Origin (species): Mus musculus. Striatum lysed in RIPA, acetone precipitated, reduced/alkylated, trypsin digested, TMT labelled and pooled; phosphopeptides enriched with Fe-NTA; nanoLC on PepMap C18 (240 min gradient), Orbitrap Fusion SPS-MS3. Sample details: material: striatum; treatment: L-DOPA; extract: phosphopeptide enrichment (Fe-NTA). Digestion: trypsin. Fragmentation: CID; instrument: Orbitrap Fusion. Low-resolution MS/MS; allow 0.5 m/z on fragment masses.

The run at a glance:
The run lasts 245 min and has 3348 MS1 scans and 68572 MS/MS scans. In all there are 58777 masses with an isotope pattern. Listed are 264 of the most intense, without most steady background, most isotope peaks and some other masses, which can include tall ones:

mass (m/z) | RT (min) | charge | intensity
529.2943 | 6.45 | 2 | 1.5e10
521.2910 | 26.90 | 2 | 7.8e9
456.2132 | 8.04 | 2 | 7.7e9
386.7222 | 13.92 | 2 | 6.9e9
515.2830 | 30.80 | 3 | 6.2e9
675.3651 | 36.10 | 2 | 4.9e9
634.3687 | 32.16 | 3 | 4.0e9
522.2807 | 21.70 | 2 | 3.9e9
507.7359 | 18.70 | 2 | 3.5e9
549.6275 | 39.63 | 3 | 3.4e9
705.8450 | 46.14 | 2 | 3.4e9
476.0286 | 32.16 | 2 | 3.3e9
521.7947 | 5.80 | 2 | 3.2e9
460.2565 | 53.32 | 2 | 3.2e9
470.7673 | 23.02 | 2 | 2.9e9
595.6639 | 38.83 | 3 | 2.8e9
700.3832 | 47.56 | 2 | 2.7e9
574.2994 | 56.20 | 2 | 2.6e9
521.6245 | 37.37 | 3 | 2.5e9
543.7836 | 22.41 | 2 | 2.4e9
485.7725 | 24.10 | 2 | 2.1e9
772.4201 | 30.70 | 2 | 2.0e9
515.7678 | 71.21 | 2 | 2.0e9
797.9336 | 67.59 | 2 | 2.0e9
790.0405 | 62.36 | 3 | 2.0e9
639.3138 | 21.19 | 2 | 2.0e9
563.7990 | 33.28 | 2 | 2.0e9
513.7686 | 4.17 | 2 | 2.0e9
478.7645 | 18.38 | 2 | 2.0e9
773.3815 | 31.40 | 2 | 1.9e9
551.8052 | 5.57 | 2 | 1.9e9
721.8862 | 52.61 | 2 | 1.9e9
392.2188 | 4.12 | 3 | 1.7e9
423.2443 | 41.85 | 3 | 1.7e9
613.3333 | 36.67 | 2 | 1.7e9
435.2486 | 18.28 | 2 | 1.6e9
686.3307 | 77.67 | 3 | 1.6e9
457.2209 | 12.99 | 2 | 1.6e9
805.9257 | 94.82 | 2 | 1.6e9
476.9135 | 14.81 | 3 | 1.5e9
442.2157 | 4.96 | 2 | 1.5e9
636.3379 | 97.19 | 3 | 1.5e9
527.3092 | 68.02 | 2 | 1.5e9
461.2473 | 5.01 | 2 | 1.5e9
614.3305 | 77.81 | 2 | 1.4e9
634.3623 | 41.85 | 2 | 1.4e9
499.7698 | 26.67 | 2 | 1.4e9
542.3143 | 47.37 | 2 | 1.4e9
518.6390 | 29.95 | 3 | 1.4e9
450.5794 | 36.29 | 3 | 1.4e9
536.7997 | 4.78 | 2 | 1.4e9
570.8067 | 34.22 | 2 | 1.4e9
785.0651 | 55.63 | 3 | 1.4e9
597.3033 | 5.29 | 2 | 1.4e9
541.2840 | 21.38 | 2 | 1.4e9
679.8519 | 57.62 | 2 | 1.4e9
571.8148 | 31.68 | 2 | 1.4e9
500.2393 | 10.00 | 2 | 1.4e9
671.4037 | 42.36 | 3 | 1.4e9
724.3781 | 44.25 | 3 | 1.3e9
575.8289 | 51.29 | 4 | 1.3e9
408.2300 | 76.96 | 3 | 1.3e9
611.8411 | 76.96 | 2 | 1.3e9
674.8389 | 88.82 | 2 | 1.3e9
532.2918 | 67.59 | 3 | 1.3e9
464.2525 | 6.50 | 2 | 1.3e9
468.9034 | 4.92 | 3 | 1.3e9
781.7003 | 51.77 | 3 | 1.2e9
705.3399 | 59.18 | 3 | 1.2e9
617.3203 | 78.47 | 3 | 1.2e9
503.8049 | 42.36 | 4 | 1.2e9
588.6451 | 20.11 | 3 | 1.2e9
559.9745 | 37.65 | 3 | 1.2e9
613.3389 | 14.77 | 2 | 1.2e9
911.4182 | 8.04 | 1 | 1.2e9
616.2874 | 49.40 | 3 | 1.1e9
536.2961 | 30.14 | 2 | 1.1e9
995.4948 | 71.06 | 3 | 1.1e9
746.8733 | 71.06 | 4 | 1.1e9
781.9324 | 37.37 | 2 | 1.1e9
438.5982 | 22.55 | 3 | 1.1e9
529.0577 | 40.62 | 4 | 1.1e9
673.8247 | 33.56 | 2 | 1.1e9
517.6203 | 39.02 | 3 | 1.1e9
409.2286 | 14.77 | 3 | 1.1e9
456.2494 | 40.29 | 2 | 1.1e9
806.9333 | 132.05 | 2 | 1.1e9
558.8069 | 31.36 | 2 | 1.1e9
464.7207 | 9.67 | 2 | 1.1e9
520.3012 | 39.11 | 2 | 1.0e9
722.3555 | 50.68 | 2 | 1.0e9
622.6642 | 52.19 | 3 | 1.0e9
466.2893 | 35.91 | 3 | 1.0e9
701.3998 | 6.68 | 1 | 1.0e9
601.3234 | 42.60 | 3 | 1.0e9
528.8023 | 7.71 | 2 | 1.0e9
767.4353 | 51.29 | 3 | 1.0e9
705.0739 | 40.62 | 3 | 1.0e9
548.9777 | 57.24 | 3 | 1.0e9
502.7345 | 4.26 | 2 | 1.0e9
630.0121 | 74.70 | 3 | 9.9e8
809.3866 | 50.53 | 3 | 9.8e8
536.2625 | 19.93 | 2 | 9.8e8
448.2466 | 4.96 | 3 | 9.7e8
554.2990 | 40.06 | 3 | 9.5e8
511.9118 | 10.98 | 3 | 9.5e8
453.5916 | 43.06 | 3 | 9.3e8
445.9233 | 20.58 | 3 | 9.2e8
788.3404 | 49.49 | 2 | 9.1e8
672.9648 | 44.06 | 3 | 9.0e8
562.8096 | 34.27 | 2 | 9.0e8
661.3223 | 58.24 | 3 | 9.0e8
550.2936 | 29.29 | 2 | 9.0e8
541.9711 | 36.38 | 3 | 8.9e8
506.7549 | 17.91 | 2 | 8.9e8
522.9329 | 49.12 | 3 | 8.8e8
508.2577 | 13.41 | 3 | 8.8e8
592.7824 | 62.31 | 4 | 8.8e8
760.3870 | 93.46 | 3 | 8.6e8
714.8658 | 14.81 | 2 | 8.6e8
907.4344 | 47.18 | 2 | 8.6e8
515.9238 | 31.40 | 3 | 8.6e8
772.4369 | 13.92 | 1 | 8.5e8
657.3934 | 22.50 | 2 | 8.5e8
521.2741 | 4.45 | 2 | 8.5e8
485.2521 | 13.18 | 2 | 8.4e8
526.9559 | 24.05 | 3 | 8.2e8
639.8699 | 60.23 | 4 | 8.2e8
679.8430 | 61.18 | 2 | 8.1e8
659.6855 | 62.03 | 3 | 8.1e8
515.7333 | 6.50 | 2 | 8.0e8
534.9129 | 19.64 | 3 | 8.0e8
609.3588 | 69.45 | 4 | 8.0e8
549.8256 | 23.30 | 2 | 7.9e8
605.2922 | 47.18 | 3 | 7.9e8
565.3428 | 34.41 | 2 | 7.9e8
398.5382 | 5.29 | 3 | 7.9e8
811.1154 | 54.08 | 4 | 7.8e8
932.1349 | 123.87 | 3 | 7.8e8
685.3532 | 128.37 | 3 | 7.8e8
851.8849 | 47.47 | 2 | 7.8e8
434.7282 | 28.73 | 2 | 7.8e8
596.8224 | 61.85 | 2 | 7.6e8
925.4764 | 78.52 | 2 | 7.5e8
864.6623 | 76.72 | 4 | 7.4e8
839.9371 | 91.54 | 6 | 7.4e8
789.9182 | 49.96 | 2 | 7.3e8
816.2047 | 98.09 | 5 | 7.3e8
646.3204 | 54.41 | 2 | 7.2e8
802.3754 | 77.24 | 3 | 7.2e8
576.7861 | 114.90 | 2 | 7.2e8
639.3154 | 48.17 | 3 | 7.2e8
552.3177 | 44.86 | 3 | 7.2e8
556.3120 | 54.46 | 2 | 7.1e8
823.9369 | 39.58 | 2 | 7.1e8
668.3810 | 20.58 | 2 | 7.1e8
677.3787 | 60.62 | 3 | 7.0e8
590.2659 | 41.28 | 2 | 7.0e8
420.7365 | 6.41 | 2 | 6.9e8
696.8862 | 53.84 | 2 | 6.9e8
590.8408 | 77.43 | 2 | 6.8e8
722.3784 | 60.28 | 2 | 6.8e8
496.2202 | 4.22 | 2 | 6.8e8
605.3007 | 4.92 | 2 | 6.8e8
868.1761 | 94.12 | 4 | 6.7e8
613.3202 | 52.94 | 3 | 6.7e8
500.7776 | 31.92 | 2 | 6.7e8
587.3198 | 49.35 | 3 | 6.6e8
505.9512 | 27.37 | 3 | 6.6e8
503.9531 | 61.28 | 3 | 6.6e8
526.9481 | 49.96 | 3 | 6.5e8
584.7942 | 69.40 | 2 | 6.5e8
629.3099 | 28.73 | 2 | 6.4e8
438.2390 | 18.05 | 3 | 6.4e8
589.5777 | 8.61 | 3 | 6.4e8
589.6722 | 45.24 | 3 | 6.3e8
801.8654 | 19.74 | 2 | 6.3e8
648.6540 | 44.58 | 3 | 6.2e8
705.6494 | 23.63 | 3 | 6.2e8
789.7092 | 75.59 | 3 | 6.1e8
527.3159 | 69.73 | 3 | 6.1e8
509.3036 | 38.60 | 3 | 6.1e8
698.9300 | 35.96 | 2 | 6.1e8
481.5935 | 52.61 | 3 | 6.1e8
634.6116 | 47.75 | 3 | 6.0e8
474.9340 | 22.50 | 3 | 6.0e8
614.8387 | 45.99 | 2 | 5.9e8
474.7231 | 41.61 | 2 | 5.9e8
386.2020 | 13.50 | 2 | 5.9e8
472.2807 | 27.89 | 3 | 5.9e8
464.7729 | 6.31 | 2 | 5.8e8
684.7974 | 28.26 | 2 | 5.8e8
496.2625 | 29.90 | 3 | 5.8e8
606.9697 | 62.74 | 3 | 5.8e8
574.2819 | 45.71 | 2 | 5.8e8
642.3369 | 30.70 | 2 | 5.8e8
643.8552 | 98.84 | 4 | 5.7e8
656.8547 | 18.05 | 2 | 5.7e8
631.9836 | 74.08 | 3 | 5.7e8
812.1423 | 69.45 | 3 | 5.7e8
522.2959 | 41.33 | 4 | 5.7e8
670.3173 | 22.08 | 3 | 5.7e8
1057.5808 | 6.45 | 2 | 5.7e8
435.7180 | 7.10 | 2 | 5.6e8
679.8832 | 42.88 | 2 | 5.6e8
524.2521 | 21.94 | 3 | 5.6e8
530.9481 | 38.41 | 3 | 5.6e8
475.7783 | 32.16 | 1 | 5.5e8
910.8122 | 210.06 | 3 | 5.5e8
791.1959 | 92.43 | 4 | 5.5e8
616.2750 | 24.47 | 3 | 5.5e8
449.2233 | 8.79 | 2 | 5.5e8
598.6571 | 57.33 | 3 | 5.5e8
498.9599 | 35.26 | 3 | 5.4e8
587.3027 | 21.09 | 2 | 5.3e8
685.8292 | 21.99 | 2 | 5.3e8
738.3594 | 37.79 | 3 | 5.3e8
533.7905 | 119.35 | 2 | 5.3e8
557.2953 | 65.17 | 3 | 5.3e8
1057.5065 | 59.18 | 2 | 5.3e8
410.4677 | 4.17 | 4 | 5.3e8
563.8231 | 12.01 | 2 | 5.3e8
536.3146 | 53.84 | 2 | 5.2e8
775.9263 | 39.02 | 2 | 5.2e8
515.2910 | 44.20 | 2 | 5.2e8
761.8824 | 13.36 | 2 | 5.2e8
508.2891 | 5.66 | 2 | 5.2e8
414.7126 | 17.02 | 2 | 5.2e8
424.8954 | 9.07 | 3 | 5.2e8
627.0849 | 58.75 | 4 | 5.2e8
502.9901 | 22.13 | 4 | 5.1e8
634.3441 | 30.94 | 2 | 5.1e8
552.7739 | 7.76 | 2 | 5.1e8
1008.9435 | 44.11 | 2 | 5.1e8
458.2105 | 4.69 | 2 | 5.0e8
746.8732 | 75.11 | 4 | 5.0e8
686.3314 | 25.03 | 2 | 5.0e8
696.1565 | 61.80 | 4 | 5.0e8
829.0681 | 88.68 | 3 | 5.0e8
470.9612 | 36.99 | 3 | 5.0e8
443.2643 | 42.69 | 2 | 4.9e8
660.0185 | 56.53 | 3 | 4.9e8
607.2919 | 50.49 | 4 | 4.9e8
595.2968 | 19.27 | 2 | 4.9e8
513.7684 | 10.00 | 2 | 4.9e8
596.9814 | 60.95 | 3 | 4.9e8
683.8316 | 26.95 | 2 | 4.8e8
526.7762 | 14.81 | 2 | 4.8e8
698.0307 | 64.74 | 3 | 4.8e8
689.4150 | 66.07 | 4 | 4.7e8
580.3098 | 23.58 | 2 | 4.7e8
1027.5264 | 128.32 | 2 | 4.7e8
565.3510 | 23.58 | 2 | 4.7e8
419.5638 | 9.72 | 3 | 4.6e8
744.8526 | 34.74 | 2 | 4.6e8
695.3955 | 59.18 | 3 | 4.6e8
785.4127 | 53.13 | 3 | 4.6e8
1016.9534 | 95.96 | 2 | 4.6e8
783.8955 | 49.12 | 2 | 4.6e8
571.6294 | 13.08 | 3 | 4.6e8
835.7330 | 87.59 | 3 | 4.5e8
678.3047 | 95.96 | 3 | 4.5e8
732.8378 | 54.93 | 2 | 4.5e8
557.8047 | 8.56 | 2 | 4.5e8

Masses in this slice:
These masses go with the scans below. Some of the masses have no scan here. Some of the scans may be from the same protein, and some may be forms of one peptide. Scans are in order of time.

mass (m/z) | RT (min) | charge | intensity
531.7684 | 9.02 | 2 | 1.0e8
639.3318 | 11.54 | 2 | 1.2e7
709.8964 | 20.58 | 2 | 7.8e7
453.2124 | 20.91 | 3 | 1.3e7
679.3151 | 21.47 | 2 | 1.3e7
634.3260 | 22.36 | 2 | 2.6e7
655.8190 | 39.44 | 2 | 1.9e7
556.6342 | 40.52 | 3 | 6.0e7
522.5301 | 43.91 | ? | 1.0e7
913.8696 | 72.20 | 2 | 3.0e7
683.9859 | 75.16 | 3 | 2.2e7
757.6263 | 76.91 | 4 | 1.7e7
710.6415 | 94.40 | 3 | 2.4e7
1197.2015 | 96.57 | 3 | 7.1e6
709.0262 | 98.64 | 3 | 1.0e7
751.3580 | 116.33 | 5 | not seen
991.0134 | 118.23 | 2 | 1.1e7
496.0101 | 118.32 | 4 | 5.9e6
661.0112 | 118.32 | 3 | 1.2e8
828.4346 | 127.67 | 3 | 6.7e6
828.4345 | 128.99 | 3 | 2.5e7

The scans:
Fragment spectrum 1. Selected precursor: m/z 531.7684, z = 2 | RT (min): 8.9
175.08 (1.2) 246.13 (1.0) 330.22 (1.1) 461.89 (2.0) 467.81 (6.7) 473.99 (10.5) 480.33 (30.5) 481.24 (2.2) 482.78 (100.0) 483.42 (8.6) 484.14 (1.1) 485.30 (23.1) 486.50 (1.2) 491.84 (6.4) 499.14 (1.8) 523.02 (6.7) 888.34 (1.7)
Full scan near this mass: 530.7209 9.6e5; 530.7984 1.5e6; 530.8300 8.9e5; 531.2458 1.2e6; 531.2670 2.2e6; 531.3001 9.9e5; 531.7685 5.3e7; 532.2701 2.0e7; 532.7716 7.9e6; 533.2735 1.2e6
Top candidate: (tmt)-VSS(ph)PHAR, strong / (tmt)-VS(ph)SPHAR, very weak
The peaks do not settle the modification site.
Source protein: Chondroitin sulfate proteoglycan 5 (Cspg5, Q71M36)
Matched peaks for the leading candidate: 175.08 [y(1)], 246.13 [y(2)], 480.33 [y(4)], 481.24 [y(4) isotope], 482.78 [p-H3PO4++], 485.30 [b(3)-H3PO4], 486.50 [b(3)-H3PO4 isotope], 523.02 [p-H2O++], 888.34 [b(6)]

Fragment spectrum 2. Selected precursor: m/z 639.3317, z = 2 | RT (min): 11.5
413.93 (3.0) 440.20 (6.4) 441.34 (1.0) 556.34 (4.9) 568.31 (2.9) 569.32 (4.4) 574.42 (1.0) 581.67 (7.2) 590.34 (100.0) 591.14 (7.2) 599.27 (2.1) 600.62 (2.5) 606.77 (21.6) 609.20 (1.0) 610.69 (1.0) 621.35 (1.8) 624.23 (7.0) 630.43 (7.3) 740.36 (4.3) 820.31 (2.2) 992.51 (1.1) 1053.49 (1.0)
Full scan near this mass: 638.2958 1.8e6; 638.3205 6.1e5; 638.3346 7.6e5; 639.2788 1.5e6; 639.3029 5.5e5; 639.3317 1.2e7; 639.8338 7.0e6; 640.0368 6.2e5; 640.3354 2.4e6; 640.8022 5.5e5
Top candidate: (tmt)-RTS(ph)PSPPAR, weak / (tmt)-RTSPS(ph)PPAR, very weak
The peaks do not settle the modification site.
Source protein: Coiled-coil domain-containing protein 177 (Ccdc177, Q3UHB8)
Matched peaks for the leading candidate: 440.20 [y(4)], 441.34 [y(4) isotope], 556.34 [b(3)-H3PO4], 590.34 [p-H3PO4++], 624.23 [y(6)], 630.43 [p-H2O++], 740.36 [b(5)-H3PO4], 820.31 [b(5)-H2O]

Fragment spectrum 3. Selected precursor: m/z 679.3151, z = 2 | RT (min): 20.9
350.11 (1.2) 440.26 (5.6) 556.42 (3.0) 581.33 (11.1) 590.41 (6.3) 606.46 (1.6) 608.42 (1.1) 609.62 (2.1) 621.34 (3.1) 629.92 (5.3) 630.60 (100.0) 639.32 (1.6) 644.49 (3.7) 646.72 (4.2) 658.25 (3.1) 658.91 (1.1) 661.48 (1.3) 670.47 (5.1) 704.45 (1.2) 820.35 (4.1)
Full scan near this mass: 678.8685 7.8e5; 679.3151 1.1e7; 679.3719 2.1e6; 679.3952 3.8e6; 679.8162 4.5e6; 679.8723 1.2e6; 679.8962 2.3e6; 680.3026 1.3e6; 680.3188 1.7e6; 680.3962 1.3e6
Top candidate: (tmt)-RTS(ph)PS(ph)PPAR, moderate / (tmt)-RT(ph)SPS(ph)PPAR, very weak
The peaks do not settle the modification site.
Source protein: Coiled-coil domain-containing protein 177 (Ccdc177, Q3UHB8)
Matched peaks for the leading candidate: 440.26 [y(4)], 556.42 [b(3)-H3PO4], 606.46 [y(6)-H3PO4], 630.60 [p-H3PO4++], 670.47 [p-H2O++], 820.35 [b(5)-H3PO4]

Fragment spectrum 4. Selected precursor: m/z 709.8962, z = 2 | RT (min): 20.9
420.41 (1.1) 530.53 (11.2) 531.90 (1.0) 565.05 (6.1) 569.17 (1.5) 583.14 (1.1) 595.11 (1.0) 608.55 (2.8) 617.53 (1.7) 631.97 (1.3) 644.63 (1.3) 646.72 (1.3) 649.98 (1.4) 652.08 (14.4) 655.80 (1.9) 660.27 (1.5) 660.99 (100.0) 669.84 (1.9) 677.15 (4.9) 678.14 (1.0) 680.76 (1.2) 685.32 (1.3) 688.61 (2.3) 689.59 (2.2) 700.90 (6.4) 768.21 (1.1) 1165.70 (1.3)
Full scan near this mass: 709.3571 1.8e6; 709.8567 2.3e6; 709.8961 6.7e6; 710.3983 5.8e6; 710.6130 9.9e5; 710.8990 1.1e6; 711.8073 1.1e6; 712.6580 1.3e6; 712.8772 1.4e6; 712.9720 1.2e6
Top candidate: not identified

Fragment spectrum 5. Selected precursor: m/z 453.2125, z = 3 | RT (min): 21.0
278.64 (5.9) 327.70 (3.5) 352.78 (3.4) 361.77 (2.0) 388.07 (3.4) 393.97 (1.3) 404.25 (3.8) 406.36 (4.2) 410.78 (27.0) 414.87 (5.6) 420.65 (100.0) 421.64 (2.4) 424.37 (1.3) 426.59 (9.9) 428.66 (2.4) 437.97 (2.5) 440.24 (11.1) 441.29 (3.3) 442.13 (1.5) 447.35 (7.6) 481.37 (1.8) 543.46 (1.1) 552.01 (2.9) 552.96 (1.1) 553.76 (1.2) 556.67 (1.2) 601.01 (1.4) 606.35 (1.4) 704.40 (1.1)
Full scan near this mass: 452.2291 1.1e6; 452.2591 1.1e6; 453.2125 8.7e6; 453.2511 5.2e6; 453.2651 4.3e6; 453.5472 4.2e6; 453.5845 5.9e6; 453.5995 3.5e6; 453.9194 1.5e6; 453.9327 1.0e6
Top candidate: (tmt)-RTS(ph)PS(ph)PPAR, strong / (tmt)-RT(ph)SPS(ph)PPAR, very weak
The peaks do not settle the modification site.
Source protein: Coiled-coil domain-containing protein 177 (Ccdc177, Q3UHB8)
Matched peaks for the leading candidate: 278.64 [b(3)-H3PO4++], 352.78 [y(6)++], 410.78 [b(5)-H3PO4++], 420.65 [p-H3PO4+++], 437.97 [y(8)-H3PO4++], 440.24 [y(4)], 441.29 [y(4) isotope], 447.35 [p-H2O+++], 606.35 [y(6)-H3PO4]

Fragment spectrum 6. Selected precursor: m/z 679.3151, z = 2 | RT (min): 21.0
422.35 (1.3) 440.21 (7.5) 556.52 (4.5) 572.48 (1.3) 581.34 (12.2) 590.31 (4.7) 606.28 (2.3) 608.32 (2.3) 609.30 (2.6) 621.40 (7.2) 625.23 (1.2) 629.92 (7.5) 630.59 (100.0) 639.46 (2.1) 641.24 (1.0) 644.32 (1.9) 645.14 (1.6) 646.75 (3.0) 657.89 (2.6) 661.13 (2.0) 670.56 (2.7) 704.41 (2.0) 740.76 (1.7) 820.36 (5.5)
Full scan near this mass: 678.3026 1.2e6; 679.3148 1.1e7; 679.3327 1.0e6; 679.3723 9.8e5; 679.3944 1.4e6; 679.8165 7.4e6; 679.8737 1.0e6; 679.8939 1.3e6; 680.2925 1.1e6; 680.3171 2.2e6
Top candidate: (tmt)-RTS(ph)PS(ph)PPAR, moderate / (tmt)-RT(ph)SPS(ph)PPAR, very weak
The peaks do not settle the modification site.
Source protein: Coiled-coil domain-containing protein 177 (Ccdc177, Q3UHB8)
Matched peaks for the leading candidate: 440.21 [y(4)], 556.52 [b(3)-H3PO4], 590.31 [y(5)-NH3], 606.28 [y(6)-H3PO4], 630.59 [p-H3PO4++], 704.41 [y(6)], 820.36 [b(5)-H3PO4]

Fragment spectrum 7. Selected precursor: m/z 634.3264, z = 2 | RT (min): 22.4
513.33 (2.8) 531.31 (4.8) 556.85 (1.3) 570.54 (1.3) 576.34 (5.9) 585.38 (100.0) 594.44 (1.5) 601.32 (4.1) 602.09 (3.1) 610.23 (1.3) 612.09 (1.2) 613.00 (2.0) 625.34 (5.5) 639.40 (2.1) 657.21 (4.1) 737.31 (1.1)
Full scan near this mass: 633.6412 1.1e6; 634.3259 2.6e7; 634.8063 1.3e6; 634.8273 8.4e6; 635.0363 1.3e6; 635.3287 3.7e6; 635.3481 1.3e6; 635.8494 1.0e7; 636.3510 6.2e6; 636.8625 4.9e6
Top candidate: no peptide assigned

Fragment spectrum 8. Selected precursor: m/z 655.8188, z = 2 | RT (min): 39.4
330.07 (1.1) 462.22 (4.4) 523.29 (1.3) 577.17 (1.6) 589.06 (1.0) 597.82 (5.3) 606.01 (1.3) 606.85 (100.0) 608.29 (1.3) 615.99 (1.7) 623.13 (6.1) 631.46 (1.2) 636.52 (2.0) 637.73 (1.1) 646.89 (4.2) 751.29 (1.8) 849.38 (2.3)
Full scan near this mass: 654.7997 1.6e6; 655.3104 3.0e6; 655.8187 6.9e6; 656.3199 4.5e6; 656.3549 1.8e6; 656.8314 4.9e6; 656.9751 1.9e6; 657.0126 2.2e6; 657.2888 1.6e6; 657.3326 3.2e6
Top candidate: (tmt)-SHS(ph)LDSLSR, weak / (tmt)-S(ph)HSLDSLSR, very weak
The peaks do not settle the modification site.
Source protein: Coiled-coil domain-containing protein 177 (Ccdc177, Q3UHB8)
Matched peaks for the leading candidate: 462.22 [y(4)], 523.29 [b(3)-H3PO4], 606.85 [p-H3PO4++], 646.89 [p-H2O++], 751.29 [b(5)-H3PO4], 849.38 [b(5)]

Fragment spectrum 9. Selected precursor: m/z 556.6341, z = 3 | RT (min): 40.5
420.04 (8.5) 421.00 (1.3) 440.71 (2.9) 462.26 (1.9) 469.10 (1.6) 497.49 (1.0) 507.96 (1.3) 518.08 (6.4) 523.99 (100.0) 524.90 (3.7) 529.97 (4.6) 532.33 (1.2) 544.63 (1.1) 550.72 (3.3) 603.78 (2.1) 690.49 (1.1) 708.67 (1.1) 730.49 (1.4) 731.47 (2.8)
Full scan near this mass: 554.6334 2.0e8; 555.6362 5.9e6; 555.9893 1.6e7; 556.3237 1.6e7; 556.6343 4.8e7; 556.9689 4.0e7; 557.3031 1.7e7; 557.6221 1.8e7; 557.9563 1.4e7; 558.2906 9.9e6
Top candidate: (tmt)-K(tmt)SHS(ph)LDSLSR, weak / (tmt)-K(tmt)S(ph)HSLDSLSR, weak
The peaks do not settle the modification site.
Source protein: Coiled-coil domain-containing protein 177 (Ccdc177, Q3UHB8)
Matched peaks for the leading candidate: 420.04 [y(7)-H2O++], 440.71 [b(4)-H3PO4++], 523.99 [p-H3PO4+++], 550.72 [p-H2O+++], 603.78 [b(6)++]

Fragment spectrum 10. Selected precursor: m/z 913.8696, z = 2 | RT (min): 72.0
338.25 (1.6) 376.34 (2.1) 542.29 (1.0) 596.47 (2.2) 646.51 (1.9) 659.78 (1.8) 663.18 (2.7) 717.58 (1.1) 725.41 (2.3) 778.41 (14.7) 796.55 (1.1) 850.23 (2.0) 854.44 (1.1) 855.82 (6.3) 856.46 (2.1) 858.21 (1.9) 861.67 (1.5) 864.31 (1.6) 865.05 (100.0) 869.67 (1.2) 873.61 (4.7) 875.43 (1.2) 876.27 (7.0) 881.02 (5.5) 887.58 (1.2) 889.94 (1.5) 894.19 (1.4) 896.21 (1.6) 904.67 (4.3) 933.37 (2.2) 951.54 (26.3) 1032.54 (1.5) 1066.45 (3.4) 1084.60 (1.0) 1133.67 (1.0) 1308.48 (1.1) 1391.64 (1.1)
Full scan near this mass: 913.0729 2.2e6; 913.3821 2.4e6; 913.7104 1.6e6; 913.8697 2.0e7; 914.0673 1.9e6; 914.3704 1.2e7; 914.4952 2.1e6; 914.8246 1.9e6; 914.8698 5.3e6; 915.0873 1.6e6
Top candidate: (tmt)-GSYGS(ph)DPEEEEYR, weak / (tmt)-GS(ph)YGSDPEEEEYR, weak
The peaks do not settle the modification site.
Source protein: Tight junction protein 2 (Tjp2, Q9Z0U1)
Matched peaks for the leading candidate: 338.25 [y(2)], 596.47 [y(4)], 663.18 [b(5)-H3PO4], 725.41 [y(5)], 778.41 [b(6)-H3PO4], 865.05 [p-H3PO4++], 875.43 [b(7)-H3PO4], 876.27 [b(6)], 933.37 [y(7)-H2O], 951.54 [y(7)], 1066.45 [y(8)], 1133.67 [b(9)-H3PO4], 1391.64 [b(11)-H3PO4]

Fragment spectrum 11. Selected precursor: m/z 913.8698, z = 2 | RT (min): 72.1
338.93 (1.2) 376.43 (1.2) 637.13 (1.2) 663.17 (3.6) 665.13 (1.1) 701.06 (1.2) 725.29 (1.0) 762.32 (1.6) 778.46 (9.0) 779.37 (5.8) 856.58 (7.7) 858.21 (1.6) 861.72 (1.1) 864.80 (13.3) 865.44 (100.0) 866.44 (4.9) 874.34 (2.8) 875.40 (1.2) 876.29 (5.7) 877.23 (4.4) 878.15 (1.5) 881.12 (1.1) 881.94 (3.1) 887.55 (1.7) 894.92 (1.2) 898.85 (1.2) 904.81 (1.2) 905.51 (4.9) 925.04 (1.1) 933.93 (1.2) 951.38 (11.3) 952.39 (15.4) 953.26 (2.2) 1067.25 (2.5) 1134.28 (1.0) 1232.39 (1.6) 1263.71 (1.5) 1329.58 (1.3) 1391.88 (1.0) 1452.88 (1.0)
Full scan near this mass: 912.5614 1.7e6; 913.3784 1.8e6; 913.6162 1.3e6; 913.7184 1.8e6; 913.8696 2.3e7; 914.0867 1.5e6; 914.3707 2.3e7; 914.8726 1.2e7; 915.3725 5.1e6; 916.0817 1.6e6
Top candidate: (tmt)-GSYGS(ph)DPEEEEYR, weak / (tmt)-GS(ph)YGSDPEEEEYR, very weak
The peaks do not settle the modification site.
Source protein: Tight junction protein 2 (Tjp2, Q9Z0U1)
Matched peaks for the leading candidate: 663.17 [b(5)-H3PO4], 778.46 [b(6)-H3PO4], 779.37 [b(6)-H3PO4 isotope], 864.80 [p-H3PO4++], 875.40 [b(7)-H3PO4], 876.29 [b(6)], 951.38 [y(7)]

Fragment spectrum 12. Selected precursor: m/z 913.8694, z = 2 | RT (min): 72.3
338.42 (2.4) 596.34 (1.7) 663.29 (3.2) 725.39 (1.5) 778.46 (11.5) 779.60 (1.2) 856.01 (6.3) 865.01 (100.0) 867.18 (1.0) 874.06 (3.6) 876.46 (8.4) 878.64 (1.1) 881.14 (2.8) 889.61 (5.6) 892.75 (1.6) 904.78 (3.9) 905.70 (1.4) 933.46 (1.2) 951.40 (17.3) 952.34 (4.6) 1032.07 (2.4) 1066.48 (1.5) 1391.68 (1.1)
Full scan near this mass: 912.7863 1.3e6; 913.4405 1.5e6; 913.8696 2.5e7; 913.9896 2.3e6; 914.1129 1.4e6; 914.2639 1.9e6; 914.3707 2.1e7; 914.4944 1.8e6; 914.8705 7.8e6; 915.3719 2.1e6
Top candidate: (tmt)-GSYGS(ph)DPEEEEYR, weak / (tmt)-GS(ph)YGSDPEEEEYR, very weak
The peaks do not settle the modification site.
Source protein: Tight junction protein 2 (Tjp2, Q9Z0U1)
Matched peaks for the leading candidate: 338.42 [y(2)], 596.34 [y(4)], 663.29 [b(5)-H3PO4], 725.39 [y(5)], 778.46 [b(6)-H3PO4], 779.60 [b(6)-H3PO4 isotope], 865.01 [p-H3PO4++], 876.46 [b(6)], 904.78 [p-H2O++], 933.46 [y(7)-H2O], 951.40 [y(7)], 952.34 [y(7) isotope], 1066.48 [y(8)], 1391.68 [b(11)-H3PO4]

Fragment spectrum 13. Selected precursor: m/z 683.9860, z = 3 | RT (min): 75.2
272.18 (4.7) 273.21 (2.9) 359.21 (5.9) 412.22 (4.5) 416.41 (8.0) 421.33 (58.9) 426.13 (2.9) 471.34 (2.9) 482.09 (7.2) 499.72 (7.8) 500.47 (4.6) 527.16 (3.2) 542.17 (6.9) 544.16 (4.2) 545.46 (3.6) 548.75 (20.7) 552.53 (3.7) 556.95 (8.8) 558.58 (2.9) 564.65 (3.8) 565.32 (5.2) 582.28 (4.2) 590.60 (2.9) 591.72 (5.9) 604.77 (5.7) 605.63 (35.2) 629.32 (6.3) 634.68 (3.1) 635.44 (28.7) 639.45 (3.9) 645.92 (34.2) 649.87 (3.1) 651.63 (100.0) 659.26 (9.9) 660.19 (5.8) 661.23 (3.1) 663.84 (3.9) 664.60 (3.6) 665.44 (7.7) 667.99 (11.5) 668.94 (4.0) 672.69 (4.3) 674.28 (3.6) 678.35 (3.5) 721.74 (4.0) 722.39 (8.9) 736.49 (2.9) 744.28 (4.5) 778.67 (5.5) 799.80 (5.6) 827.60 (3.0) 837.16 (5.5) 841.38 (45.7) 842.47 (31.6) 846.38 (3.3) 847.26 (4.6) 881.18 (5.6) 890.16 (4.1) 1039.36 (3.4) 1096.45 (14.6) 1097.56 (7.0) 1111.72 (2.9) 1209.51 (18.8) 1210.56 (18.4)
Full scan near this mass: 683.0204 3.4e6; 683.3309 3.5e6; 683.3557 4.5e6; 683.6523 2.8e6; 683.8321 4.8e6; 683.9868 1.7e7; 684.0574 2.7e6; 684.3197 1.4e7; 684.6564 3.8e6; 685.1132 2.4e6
Top candidate: (tmt)-GRVVSNDDGSISYES(ph)R, moderate / (tmt)-GRVVSNDDGSIS(ph)YESR, very weak
The peaks do not settle the modification site.
Source protein: Protein strawberry notch homolog 1 (Sbno1, Q689Z5)
Matched peaks for the leading candidate: 412.22 [y(7)-H3PO4++], 565.32 [b(9)++], 604.77 [y(10)++], 651.63 [p-H3PO4+++], 665.44 [b(11)++], 736.49 [y(6)-H3PO4]

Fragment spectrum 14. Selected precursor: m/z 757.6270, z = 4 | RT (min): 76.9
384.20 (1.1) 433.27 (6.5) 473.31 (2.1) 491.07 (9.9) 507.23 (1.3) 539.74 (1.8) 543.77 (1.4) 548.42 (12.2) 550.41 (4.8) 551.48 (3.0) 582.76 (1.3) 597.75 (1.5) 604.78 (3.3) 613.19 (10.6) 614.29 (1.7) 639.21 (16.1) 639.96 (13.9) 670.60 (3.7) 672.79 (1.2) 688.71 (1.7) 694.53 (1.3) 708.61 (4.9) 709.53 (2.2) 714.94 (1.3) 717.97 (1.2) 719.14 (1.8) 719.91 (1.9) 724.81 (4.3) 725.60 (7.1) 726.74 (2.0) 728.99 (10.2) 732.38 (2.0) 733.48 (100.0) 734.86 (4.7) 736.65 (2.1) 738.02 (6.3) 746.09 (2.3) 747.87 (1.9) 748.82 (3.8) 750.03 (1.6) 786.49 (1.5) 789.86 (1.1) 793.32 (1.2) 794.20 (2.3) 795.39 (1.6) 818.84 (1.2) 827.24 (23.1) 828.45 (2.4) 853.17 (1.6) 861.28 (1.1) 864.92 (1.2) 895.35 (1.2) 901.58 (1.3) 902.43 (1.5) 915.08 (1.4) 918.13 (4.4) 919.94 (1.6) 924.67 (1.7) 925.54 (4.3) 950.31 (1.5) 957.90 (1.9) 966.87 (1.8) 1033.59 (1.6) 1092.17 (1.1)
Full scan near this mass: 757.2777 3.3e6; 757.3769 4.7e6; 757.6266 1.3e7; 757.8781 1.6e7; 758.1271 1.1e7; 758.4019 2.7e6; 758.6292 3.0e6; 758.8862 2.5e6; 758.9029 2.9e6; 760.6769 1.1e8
Top candidate: (tmt)-K(tmt)YDDDIS(ph)PSEDK(tmt)DSDSSK(tmt), strong
Source protein: Kinesin light chain 1 (Klc1, O88447)
Matched peaks: 433.27 [b(3)++], 491.07 [b(4)++], 548.42 [b(5)++], 550.41 [y(3)], 604.78 [b(6)++], 613.19 [y(7)++], 639.21 [b(7)-H3PO4++ or y(13)-H2O+++], 670.60 [y(8)++], 733.48 [p-H3PO4++++], 734.86 [y(9)++], 794.20 [b(15)-H3PO4+++], 827.24 [y(11)++], 918.13 [y(13)-H3PO4++]

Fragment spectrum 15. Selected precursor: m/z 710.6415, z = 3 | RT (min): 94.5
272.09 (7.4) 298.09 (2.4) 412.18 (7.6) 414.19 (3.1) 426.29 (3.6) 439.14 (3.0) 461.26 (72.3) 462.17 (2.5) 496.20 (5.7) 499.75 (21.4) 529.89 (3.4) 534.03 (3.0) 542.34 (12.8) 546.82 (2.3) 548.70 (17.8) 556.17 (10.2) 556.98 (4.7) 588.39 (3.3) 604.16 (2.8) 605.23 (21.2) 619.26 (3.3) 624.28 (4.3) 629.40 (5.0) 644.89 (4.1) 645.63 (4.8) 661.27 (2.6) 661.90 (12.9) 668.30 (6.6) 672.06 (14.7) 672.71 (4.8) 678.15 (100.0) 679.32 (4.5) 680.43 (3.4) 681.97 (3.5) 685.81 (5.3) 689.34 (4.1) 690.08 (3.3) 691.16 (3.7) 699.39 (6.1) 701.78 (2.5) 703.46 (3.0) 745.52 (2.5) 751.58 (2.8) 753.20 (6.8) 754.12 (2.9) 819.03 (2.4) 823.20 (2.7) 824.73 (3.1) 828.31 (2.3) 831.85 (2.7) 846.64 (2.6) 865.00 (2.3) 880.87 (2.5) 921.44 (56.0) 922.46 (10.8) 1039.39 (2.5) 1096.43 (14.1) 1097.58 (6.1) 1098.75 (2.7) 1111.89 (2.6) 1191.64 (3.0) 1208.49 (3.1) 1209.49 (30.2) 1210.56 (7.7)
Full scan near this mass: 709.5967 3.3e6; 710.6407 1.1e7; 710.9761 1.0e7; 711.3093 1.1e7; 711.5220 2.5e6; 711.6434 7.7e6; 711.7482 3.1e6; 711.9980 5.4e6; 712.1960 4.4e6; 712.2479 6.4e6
Top candidate: (tmt)-GRVVS(ph)NDDGSISYES(ph)R, weak / (tmt)-GRVVS(ph)NDDGSIS(ph)YESR, very weak / (tmt)-GRVVS(ph)NDDGS(ph)ISYESR, very weak / (tmt)-GRVVSNDDGSIS(ph)YES(ph)R, very weak
The peaks do not settle the modification site.
Source protein: Protein strawberry notch homolog 1 (Sbno1, Q689Z5), if the peptide is right
Matched peaks for the leading candidate: 426.29 [b(2)-NH3], 461.26 [y(7)++], 542.34 [b(3)], 556.17 [b(9)-H3PO4++ or y(10)-H3PO4++], 661.90 [y(11)++], 678.15 [p-H3PO4+++], 921.44 [y(7)], 1208.49 [y(10)], 1209.49 [b(9)], 1210.56 [b(9) isotope]

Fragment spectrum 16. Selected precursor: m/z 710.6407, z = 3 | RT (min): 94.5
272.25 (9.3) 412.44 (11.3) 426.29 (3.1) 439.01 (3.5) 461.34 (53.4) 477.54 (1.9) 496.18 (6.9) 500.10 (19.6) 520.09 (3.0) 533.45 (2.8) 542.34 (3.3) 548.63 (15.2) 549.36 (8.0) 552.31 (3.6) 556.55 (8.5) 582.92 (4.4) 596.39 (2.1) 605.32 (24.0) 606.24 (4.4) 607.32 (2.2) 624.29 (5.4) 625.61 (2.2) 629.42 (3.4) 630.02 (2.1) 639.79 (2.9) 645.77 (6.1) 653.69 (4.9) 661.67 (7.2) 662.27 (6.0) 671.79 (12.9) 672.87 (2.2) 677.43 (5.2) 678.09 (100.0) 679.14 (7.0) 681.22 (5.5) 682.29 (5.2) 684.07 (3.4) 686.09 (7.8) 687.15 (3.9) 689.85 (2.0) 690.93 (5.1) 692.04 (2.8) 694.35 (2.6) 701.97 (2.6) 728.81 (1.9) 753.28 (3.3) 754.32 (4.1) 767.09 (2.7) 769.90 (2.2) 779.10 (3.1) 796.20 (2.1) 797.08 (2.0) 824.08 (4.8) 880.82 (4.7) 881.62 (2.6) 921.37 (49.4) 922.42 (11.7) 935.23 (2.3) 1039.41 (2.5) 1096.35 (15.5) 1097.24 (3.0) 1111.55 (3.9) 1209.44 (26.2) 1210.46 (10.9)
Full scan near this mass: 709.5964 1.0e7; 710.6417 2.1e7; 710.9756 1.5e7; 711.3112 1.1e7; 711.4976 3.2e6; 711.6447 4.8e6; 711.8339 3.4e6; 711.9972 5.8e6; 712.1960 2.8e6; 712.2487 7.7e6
Top candidate: (tmt)-GRVVS(ph)NDDGS(ph)ISYESR, moderate
Source protein: Protein strawberry notch homolog 1 (Sbno1, Q689Z5), if the peptide is right
Matched peaks: 412.44 [y(7)-H3PO4++ or b(6)-H3PO4++], 426.29 [b(2)-NH3], 461.34 [y(7)++], 542.34 [b(3)], 556.55 [b(9)-H3PO4++], 639.79 [b(10)-H3PO4++], 661.67 [y(11)++], 678.09 [p-H3PO4+++], 754.32 [y(6)], 921.37 [y(7)], 1111.55 [b(9)-H3PO4], 1209.44 [b(9)], 1210.46 [b(9) isotope]

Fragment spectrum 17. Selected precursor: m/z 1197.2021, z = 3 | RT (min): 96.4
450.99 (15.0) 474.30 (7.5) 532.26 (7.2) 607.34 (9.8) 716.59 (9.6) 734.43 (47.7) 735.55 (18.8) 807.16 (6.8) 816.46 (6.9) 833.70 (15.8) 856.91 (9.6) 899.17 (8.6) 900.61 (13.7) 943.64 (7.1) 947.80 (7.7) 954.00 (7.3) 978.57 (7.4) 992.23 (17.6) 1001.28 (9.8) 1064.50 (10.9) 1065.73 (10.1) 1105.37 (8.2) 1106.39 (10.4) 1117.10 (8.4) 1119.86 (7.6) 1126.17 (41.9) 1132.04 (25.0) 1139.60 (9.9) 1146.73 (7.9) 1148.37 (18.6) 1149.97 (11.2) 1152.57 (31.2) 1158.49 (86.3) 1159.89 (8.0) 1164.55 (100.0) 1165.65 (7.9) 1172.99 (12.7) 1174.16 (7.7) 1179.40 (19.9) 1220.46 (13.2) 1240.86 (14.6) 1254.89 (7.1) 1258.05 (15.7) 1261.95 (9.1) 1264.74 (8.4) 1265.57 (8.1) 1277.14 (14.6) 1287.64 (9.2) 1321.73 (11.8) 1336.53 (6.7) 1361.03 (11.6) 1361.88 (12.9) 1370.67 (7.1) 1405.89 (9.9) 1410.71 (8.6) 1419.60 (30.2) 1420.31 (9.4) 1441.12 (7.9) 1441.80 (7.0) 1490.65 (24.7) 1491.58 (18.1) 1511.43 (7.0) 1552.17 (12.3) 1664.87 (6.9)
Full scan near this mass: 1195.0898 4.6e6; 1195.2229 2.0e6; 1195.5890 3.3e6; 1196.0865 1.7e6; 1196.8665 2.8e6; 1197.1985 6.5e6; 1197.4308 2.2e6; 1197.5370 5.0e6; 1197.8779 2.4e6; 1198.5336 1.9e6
Top candidate: (tmt)-EDK(tmt)S(ph)PSEESTTTTS(ph)PESISGSVPSSGSSGR isolated at M+1, very weak / (tmt)-EDK(tmt)SPS(ph)EESTTTTS(ph)PESISGSVPSSGSSGR isolated at M+1, very weak
The peaks do not settle the modification site.
Source protein: UV excision repair protein RAD23 homolog A (Rad23a, P54726), if the peptide is right
Matched peaks for the leading candidate: 450.99 [b(4)-H3PO4++], 474.30 [b(2)], 532.26 [y(6)-H2O], 607.34 [b(7)-H3PO4++], 734.43 [y(8)], 735.55 [y(8) isotope], 833.70 [y(9)], 900.61 [b(4)-H3PO4], 1001.28 [b(14)-H3PO4++], 1064.50 [y(12)], 1139.60 [y(23)++], 1164.55 [p-H3PO4+++], 1258.05 [b(19)-H3PO4++], 1264.74 [y(14)], 1265.57 [y(14) isotope], 1419.60 [b(22)-H2O++ or b(22)-NH3++], 1490.65 [y(16)], 1491.58 [y(16) isotope], 1511.43 [b(24)-H2O++]

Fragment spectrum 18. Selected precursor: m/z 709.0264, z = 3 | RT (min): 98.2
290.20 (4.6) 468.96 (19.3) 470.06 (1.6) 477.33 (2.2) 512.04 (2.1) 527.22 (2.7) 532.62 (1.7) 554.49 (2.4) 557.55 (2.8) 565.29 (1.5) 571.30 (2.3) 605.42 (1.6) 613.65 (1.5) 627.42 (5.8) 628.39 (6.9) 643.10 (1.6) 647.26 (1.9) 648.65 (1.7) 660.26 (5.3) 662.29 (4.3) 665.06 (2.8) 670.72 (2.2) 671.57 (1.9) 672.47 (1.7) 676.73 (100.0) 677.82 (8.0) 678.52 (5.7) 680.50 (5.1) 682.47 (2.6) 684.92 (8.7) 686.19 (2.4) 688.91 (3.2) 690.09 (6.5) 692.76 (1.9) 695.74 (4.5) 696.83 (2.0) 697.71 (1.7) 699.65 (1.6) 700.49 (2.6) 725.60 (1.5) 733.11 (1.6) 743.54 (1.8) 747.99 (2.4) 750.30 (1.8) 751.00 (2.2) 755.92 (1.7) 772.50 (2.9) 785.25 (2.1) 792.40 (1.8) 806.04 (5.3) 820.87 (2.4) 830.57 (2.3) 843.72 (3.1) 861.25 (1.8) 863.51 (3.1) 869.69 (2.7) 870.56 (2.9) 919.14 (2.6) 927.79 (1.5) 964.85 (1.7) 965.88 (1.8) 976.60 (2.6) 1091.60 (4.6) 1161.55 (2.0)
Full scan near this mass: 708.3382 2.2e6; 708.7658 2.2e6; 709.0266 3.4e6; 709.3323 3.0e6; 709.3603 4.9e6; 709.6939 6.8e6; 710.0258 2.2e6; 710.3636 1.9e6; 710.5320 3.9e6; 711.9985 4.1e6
Top candidate: (tmt)-VQVAPLQGS(ph)PPLSHDDR, strong
Source protein: Tight junction protein 2 (Tjp2, Q9Z0U1)
Matched peaks: 290.20 [y(2)], 468.96 [y(8)++], 512.04 [b(8)++], 627.42 [b(4)], 676.73 [p-H3PO4+++], 869.69 [b(15)-H3PO4++], 1091.60 [b(9)-H3PO4]

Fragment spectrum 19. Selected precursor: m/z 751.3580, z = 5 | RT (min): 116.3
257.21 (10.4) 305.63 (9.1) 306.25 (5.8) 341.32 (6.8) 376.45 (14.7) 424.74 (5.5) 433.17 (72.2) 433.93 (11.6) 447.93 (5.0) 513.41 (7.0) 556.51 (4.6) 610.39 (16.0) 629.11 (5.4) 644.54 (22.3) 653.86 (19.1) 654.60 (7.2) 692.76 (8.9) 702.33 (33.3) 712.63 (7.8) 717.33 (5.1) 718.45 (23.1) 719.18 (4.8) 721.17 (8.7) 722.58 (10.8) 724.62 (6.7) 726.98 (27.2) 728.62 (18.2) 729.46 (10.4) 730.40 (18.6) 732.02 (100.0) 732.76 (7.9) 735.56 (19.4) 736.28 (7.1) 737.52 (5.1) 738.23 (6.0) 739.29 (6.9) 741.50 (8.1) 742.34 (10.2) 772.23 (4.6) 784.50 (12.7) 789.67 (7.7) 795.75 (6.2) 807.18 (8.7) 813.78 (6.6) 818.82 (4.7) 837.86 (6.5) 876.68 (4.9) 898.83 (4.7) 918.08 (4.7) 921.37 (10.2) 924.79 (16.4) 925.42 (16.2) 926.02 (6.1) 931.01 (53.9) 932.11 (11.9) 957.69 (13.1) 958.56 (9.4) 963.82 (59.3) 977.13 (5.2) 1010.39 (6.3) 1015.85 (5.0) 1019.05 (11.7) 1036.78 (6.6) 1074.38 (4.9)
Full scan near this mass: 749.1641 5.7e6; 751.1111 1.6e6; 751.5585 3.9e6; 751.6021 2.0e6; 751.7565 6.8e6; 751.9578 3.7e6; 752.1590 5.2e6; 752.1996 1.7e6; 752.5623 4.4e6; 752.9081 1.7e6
Top candidate: (tmt)-TPSELHNDNFSLSTIAEGS(ph)HPNDDPSAPHK(tmt), weak / (tmt)-TPSELHNDNFSLS(ph)TIAEGSHPNDDPSAPHK(tmt), very weak / (tmt)-TPSELHNDNFSLST(ph)IAEGSHPNDDPSAPHK(tmt), very weak / (tmt)-TPSELHNDNFS(ph)LSTIAEGSHPNDDPSAPHK(tmt), very weak
The peaks do not settle the modification site.
Source protein: a variant or close relative of Chondroitin sulfate proteoglycan 5 (Cspg5, Q71M36), if the peptide is right
Matched peaks for the leading candidate: 341.32 [y(4)++], 376.45 [y(1)], 447.93 [b(6)++], 513.41 [y(2)], 610.39 [y(3)], 644.54 [b(4)], 722.58 [y(11)++], 732.02 [p-H3PO4^5], 876.68 [b(6)-H2O], 925.42 [b(23)+++ or y(15)-H2O++], 931.01 [b(24)-H3PO4+++], 963.82 [b(24)+++]

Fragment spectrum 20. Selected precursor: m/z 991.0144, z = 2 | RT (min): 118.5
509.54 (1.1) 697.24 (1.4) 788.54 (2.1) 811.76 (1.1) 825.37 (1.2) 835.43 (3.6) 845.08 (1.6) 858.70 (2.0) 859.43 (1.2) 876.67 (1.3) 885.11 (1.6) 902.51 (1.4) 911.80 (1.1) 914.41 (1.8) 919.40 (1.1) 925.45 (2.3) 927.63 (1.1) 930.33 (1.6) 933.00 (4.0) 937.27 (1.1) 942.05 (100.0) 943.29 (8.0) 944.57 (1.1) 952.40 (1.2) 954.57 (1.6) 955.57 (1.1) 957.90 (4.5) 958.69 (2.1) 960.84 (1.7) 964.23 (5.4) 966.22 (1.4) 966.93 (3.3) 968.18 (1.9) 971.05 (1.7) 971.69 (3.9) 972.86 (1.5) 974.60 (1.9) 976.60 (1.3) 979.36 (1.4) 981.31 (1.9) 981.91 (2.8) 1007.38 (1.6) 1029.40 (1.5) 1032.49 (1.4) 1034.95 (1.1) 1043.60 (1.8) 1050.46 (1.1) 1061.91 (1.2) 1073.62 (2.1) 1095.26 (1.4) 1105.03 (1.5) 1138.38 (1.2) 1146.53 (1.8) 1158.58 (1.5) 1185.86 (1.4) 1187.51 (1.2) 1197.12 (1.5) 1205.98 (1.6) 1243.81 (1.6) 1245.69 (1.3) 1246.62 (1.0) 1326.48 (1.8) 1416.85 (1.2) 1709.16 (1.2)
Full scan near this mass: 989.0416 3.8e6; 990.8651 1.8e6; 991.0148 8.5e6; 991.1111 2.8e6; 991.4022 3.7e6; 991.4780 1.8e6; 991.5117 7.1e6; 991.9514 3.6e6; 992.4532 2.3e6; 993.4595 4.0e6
Top candidate: (tmt)-S(ph)LDIAEAHPQFSK(tmt), strong
Source protein: BR serine/threonine kinase 2 (Brsk2, G3UWV4)
Matched peaks: 835.43 [y(5)], 942.05 [p-H3PO4++], 981.91 [p-H2O++]

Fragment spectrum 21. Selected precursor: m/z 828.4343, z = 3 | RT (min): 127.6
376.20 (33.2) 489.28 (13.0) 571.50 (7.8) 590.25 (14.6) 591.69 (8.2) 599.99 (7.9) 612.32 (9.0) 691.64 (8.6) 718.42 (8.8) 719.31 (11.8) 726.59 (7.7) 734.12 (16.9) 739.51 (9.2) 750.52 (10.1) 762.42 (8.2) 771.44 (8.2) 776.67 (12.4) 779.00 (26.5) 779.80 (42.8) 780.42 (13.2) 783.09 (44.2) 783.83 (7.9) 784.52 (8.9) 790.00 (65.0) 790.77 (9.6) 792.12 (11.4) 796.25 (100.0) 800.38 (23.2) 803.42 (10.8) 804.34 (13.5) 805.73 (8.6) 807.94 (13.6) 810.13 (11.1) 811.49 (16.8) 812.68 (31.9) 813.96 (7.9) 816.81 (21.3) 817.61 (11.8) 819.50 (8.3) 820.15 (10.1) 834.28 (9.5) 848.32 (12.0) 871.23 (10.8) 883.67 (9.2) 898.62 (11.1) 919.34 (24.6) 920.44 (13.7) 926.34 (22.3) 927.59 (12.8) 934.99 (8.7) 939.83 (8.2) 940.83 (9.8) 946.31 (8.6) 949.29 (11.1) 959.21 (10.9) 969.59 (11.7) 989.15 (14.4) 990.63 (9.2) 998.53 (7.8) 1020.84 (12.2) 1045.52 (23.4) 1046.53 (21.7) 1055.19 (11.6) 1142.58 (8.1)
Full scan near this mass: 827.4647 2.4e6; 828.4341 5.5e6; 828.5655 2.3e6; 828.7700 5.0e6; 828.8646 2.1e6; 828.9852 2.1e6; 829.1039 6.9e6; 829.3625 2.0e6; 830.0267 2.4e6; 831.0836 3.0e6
Top candidate: (tmt)-AAAELLQSQGS(ph)QAGGSQTLK(tmt), moderate / (tmt)-AAAELLQS(ph)QGSQAGGSQTLK(tmt), very weak
The peaks do not settle the modification site.
Source protein: Septin-6 (Septin6, Q9R1T4)
Matched peaks for the leading candidate: 376.20 [y(1)], 489.28 [y(2)], 590.25 [y(3)], 599.99 [b(10)++], 718.42 [y(4)], 726.59 [y(12)-H2O++], 762.42 [b(14)-H3PO4++], 779.80 [y(13)++], 780.42 [b(6)-H2O], 783.09 [b(13)++], 796.25 [p-H3PO4+++], 811.49 [b(14)++], 834.28 [b(16)-H3PO4++ or y(14)-H2O++], 919.34 [y(7)], 920.44 [y(7) isotope], 926.34 [b(7)], 990.63 [y(8)], 1020.84 [y(17)++]

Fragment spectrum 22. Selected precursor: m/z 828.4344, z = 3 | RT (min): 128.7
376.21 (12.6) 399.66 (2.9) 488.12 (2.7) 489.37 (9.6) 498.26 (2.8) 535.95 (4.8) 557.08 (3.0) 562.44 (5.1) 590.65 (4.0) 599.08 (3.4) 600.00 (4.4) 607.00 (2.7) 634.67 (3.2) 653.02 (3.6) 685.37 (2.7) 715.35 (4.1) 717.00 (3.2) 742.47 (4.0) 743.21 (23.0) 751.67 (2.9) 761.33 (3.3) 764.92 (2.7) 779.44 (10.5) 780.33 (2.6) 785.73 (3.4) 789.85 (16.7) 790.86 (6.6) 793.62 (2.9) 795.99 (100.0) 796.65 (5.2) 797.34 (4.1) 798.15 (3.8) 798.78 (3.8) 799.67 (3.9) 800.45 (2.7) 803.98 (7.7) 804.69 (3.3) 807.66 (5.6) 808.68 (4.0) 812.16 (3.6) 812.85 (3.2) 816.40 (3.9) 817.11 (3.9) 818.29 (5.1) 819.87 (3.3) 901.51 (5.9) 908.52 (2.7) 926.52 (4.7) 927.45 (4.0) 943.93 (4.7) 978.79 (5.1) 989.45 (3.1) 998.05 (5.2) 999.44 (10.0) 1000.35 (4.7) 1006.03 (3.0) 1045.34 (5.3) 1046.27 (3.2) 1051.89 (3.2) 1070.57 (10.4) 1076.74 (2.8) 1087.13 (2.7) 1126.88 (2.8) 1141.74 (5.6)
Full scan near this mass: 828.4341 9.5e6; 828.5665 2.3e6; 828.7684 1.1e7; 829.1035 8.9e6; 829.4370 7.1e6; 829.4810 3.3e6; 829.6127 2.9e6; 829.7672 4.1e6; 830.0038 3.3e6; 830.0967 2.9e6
Top candidate: (tmt)-AAAELLQSQGSQAGGS(ph)QTLK(tmt), moderate / (tmt)-AAAELLQSQGSQAGGSQT(ph)LK(tmt), very weak
The peaks do not settle the modification site.
Source protein: Septin-6 (Septin6, Q9R1T4)
Matched peaks for the leading candidate: 376.21 [y(1)], 489.37 [y(2)], 685.37 [b(5)], 743.21 [b(13)++], 779.44 [y(13)++], 795.99 [p-H3PO4+++], 901.51 [y(7)-H3PO4], 908.52 [b(7)-H2O], 926.52 [b(7)], 999.44 [y(7)], 1000.35 [y(7) isotope], 1070.57 [y(8)]

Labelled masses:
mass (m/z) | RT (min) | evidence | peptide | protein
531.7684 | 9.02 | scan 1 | (tmt)-VSS(ph)PHAR (site uncertain) | Cspg5
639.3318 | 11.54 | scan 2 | (tmt)-RTS(ph)PSPPAR (site uncertain) | Ccdc177
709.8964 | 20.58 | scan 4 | not assigned | -
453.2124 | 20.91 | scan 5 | (tmt)-RTS(ph)PS(ph)PPAR (site uncertain) | Ccdc177
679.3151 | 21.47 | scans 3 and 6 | (tmt)-RTS(ph)PS(ph)PPAR (site uncertain) | Ccdc177
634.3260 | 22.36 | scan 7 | not assigned | -
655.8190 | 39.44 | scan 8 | (tmt)-SHS(ph)LDSLSR (site uncertain) | Ccdc177
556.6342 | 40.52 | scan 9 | (tmt)-K(tmt)SHS(ph)LDSLSR (site uncertain) | Ccdc177
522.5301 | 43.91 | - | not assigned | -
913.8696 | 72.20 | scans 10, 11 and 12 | (tmt)-GSYGS(ph)DPEEEEYR (site uncertain) | Tjp2
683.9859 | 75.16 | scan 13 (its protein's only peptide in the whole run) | (tmt)-GRVVSNDDGSISYES(ph)R (site uncertain) | Sbno1 (rests on one peptide)
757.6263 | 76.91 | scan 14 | (tmt)-K(tmt)YDDDIS(ph)PSEDK(tmt)DSDSSK(tmt) | Klc1
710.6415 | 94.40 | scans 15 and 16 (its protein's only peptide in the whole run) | (tmt)-GRVVS(ph)NDDGS(ph)ISYESR (uncertain) | Sbno1, if the peptide is right (rests on one peptide)
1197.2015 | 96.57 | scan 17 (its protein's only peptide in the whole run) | (tmt)-EDK(tmt)S(ph)PSEESTTTTS(ph)PESISGSVPSSGSSGR isolated at M+1 (only a guess) | Rad23a, if the peptide is right (rests on one peptide)
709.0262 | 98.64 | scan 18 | (tmt)-VQVAPLQGS(ph)PPLSHDDR | Tjp2
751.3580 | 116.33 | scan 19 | (tmt)-TPSELHNDNFSLSTIAEGS(ph)HPNDDPSAPHK(tmt) (only a guess) | a variant or close relative of Cspg5, if the peptide is right
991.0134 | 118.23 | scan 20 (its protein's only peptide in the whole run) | (tmt)-S(ph)LDIAEAHPQFSK(tmt) | Brsk2 (rests on one peptide)
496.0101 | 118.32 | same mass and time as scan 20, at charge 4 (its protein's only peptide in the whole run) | (tmt)-S(ph)LDIAEAHPQFSK(tmt) | Brsk2 (rests on one peptide)
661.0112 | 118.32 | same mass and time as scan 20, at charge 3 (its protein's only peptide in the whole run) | (tmt)-S(ph)LDIAEAHPQFSK(tmt) | Brsk2 (rests on one peptide)
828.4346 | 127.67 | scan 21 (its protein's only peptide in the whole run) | (tmt)-AAAELLQSQGS(ph)QAGGSQTLK(tmt) (site uncertain) | Septin6 (rests on one peptide)
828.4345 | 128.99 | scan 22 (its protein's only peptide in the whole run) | (tmt)-AAAELLQSQGSQAGGS(ph)QTLK(tmt) (site uncertain) | Septin6 (rests on one peptide)

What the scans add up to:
- Scans 2, 3, 5, 6, 8 and 9: 3 peptides of Coiled-coil domain-containing protein 177 (Ccdc177, Q3UHB8). These scans cover residues 207-215 and 228-237 of its 706 residues.
- Scans 10, 11, 12 and 18: 2 peptides of Tight junction protein 2 (Tjp2, Q9Z0U1). These scans cover residues 99-115 and 1132-1144 of its 1167 residues.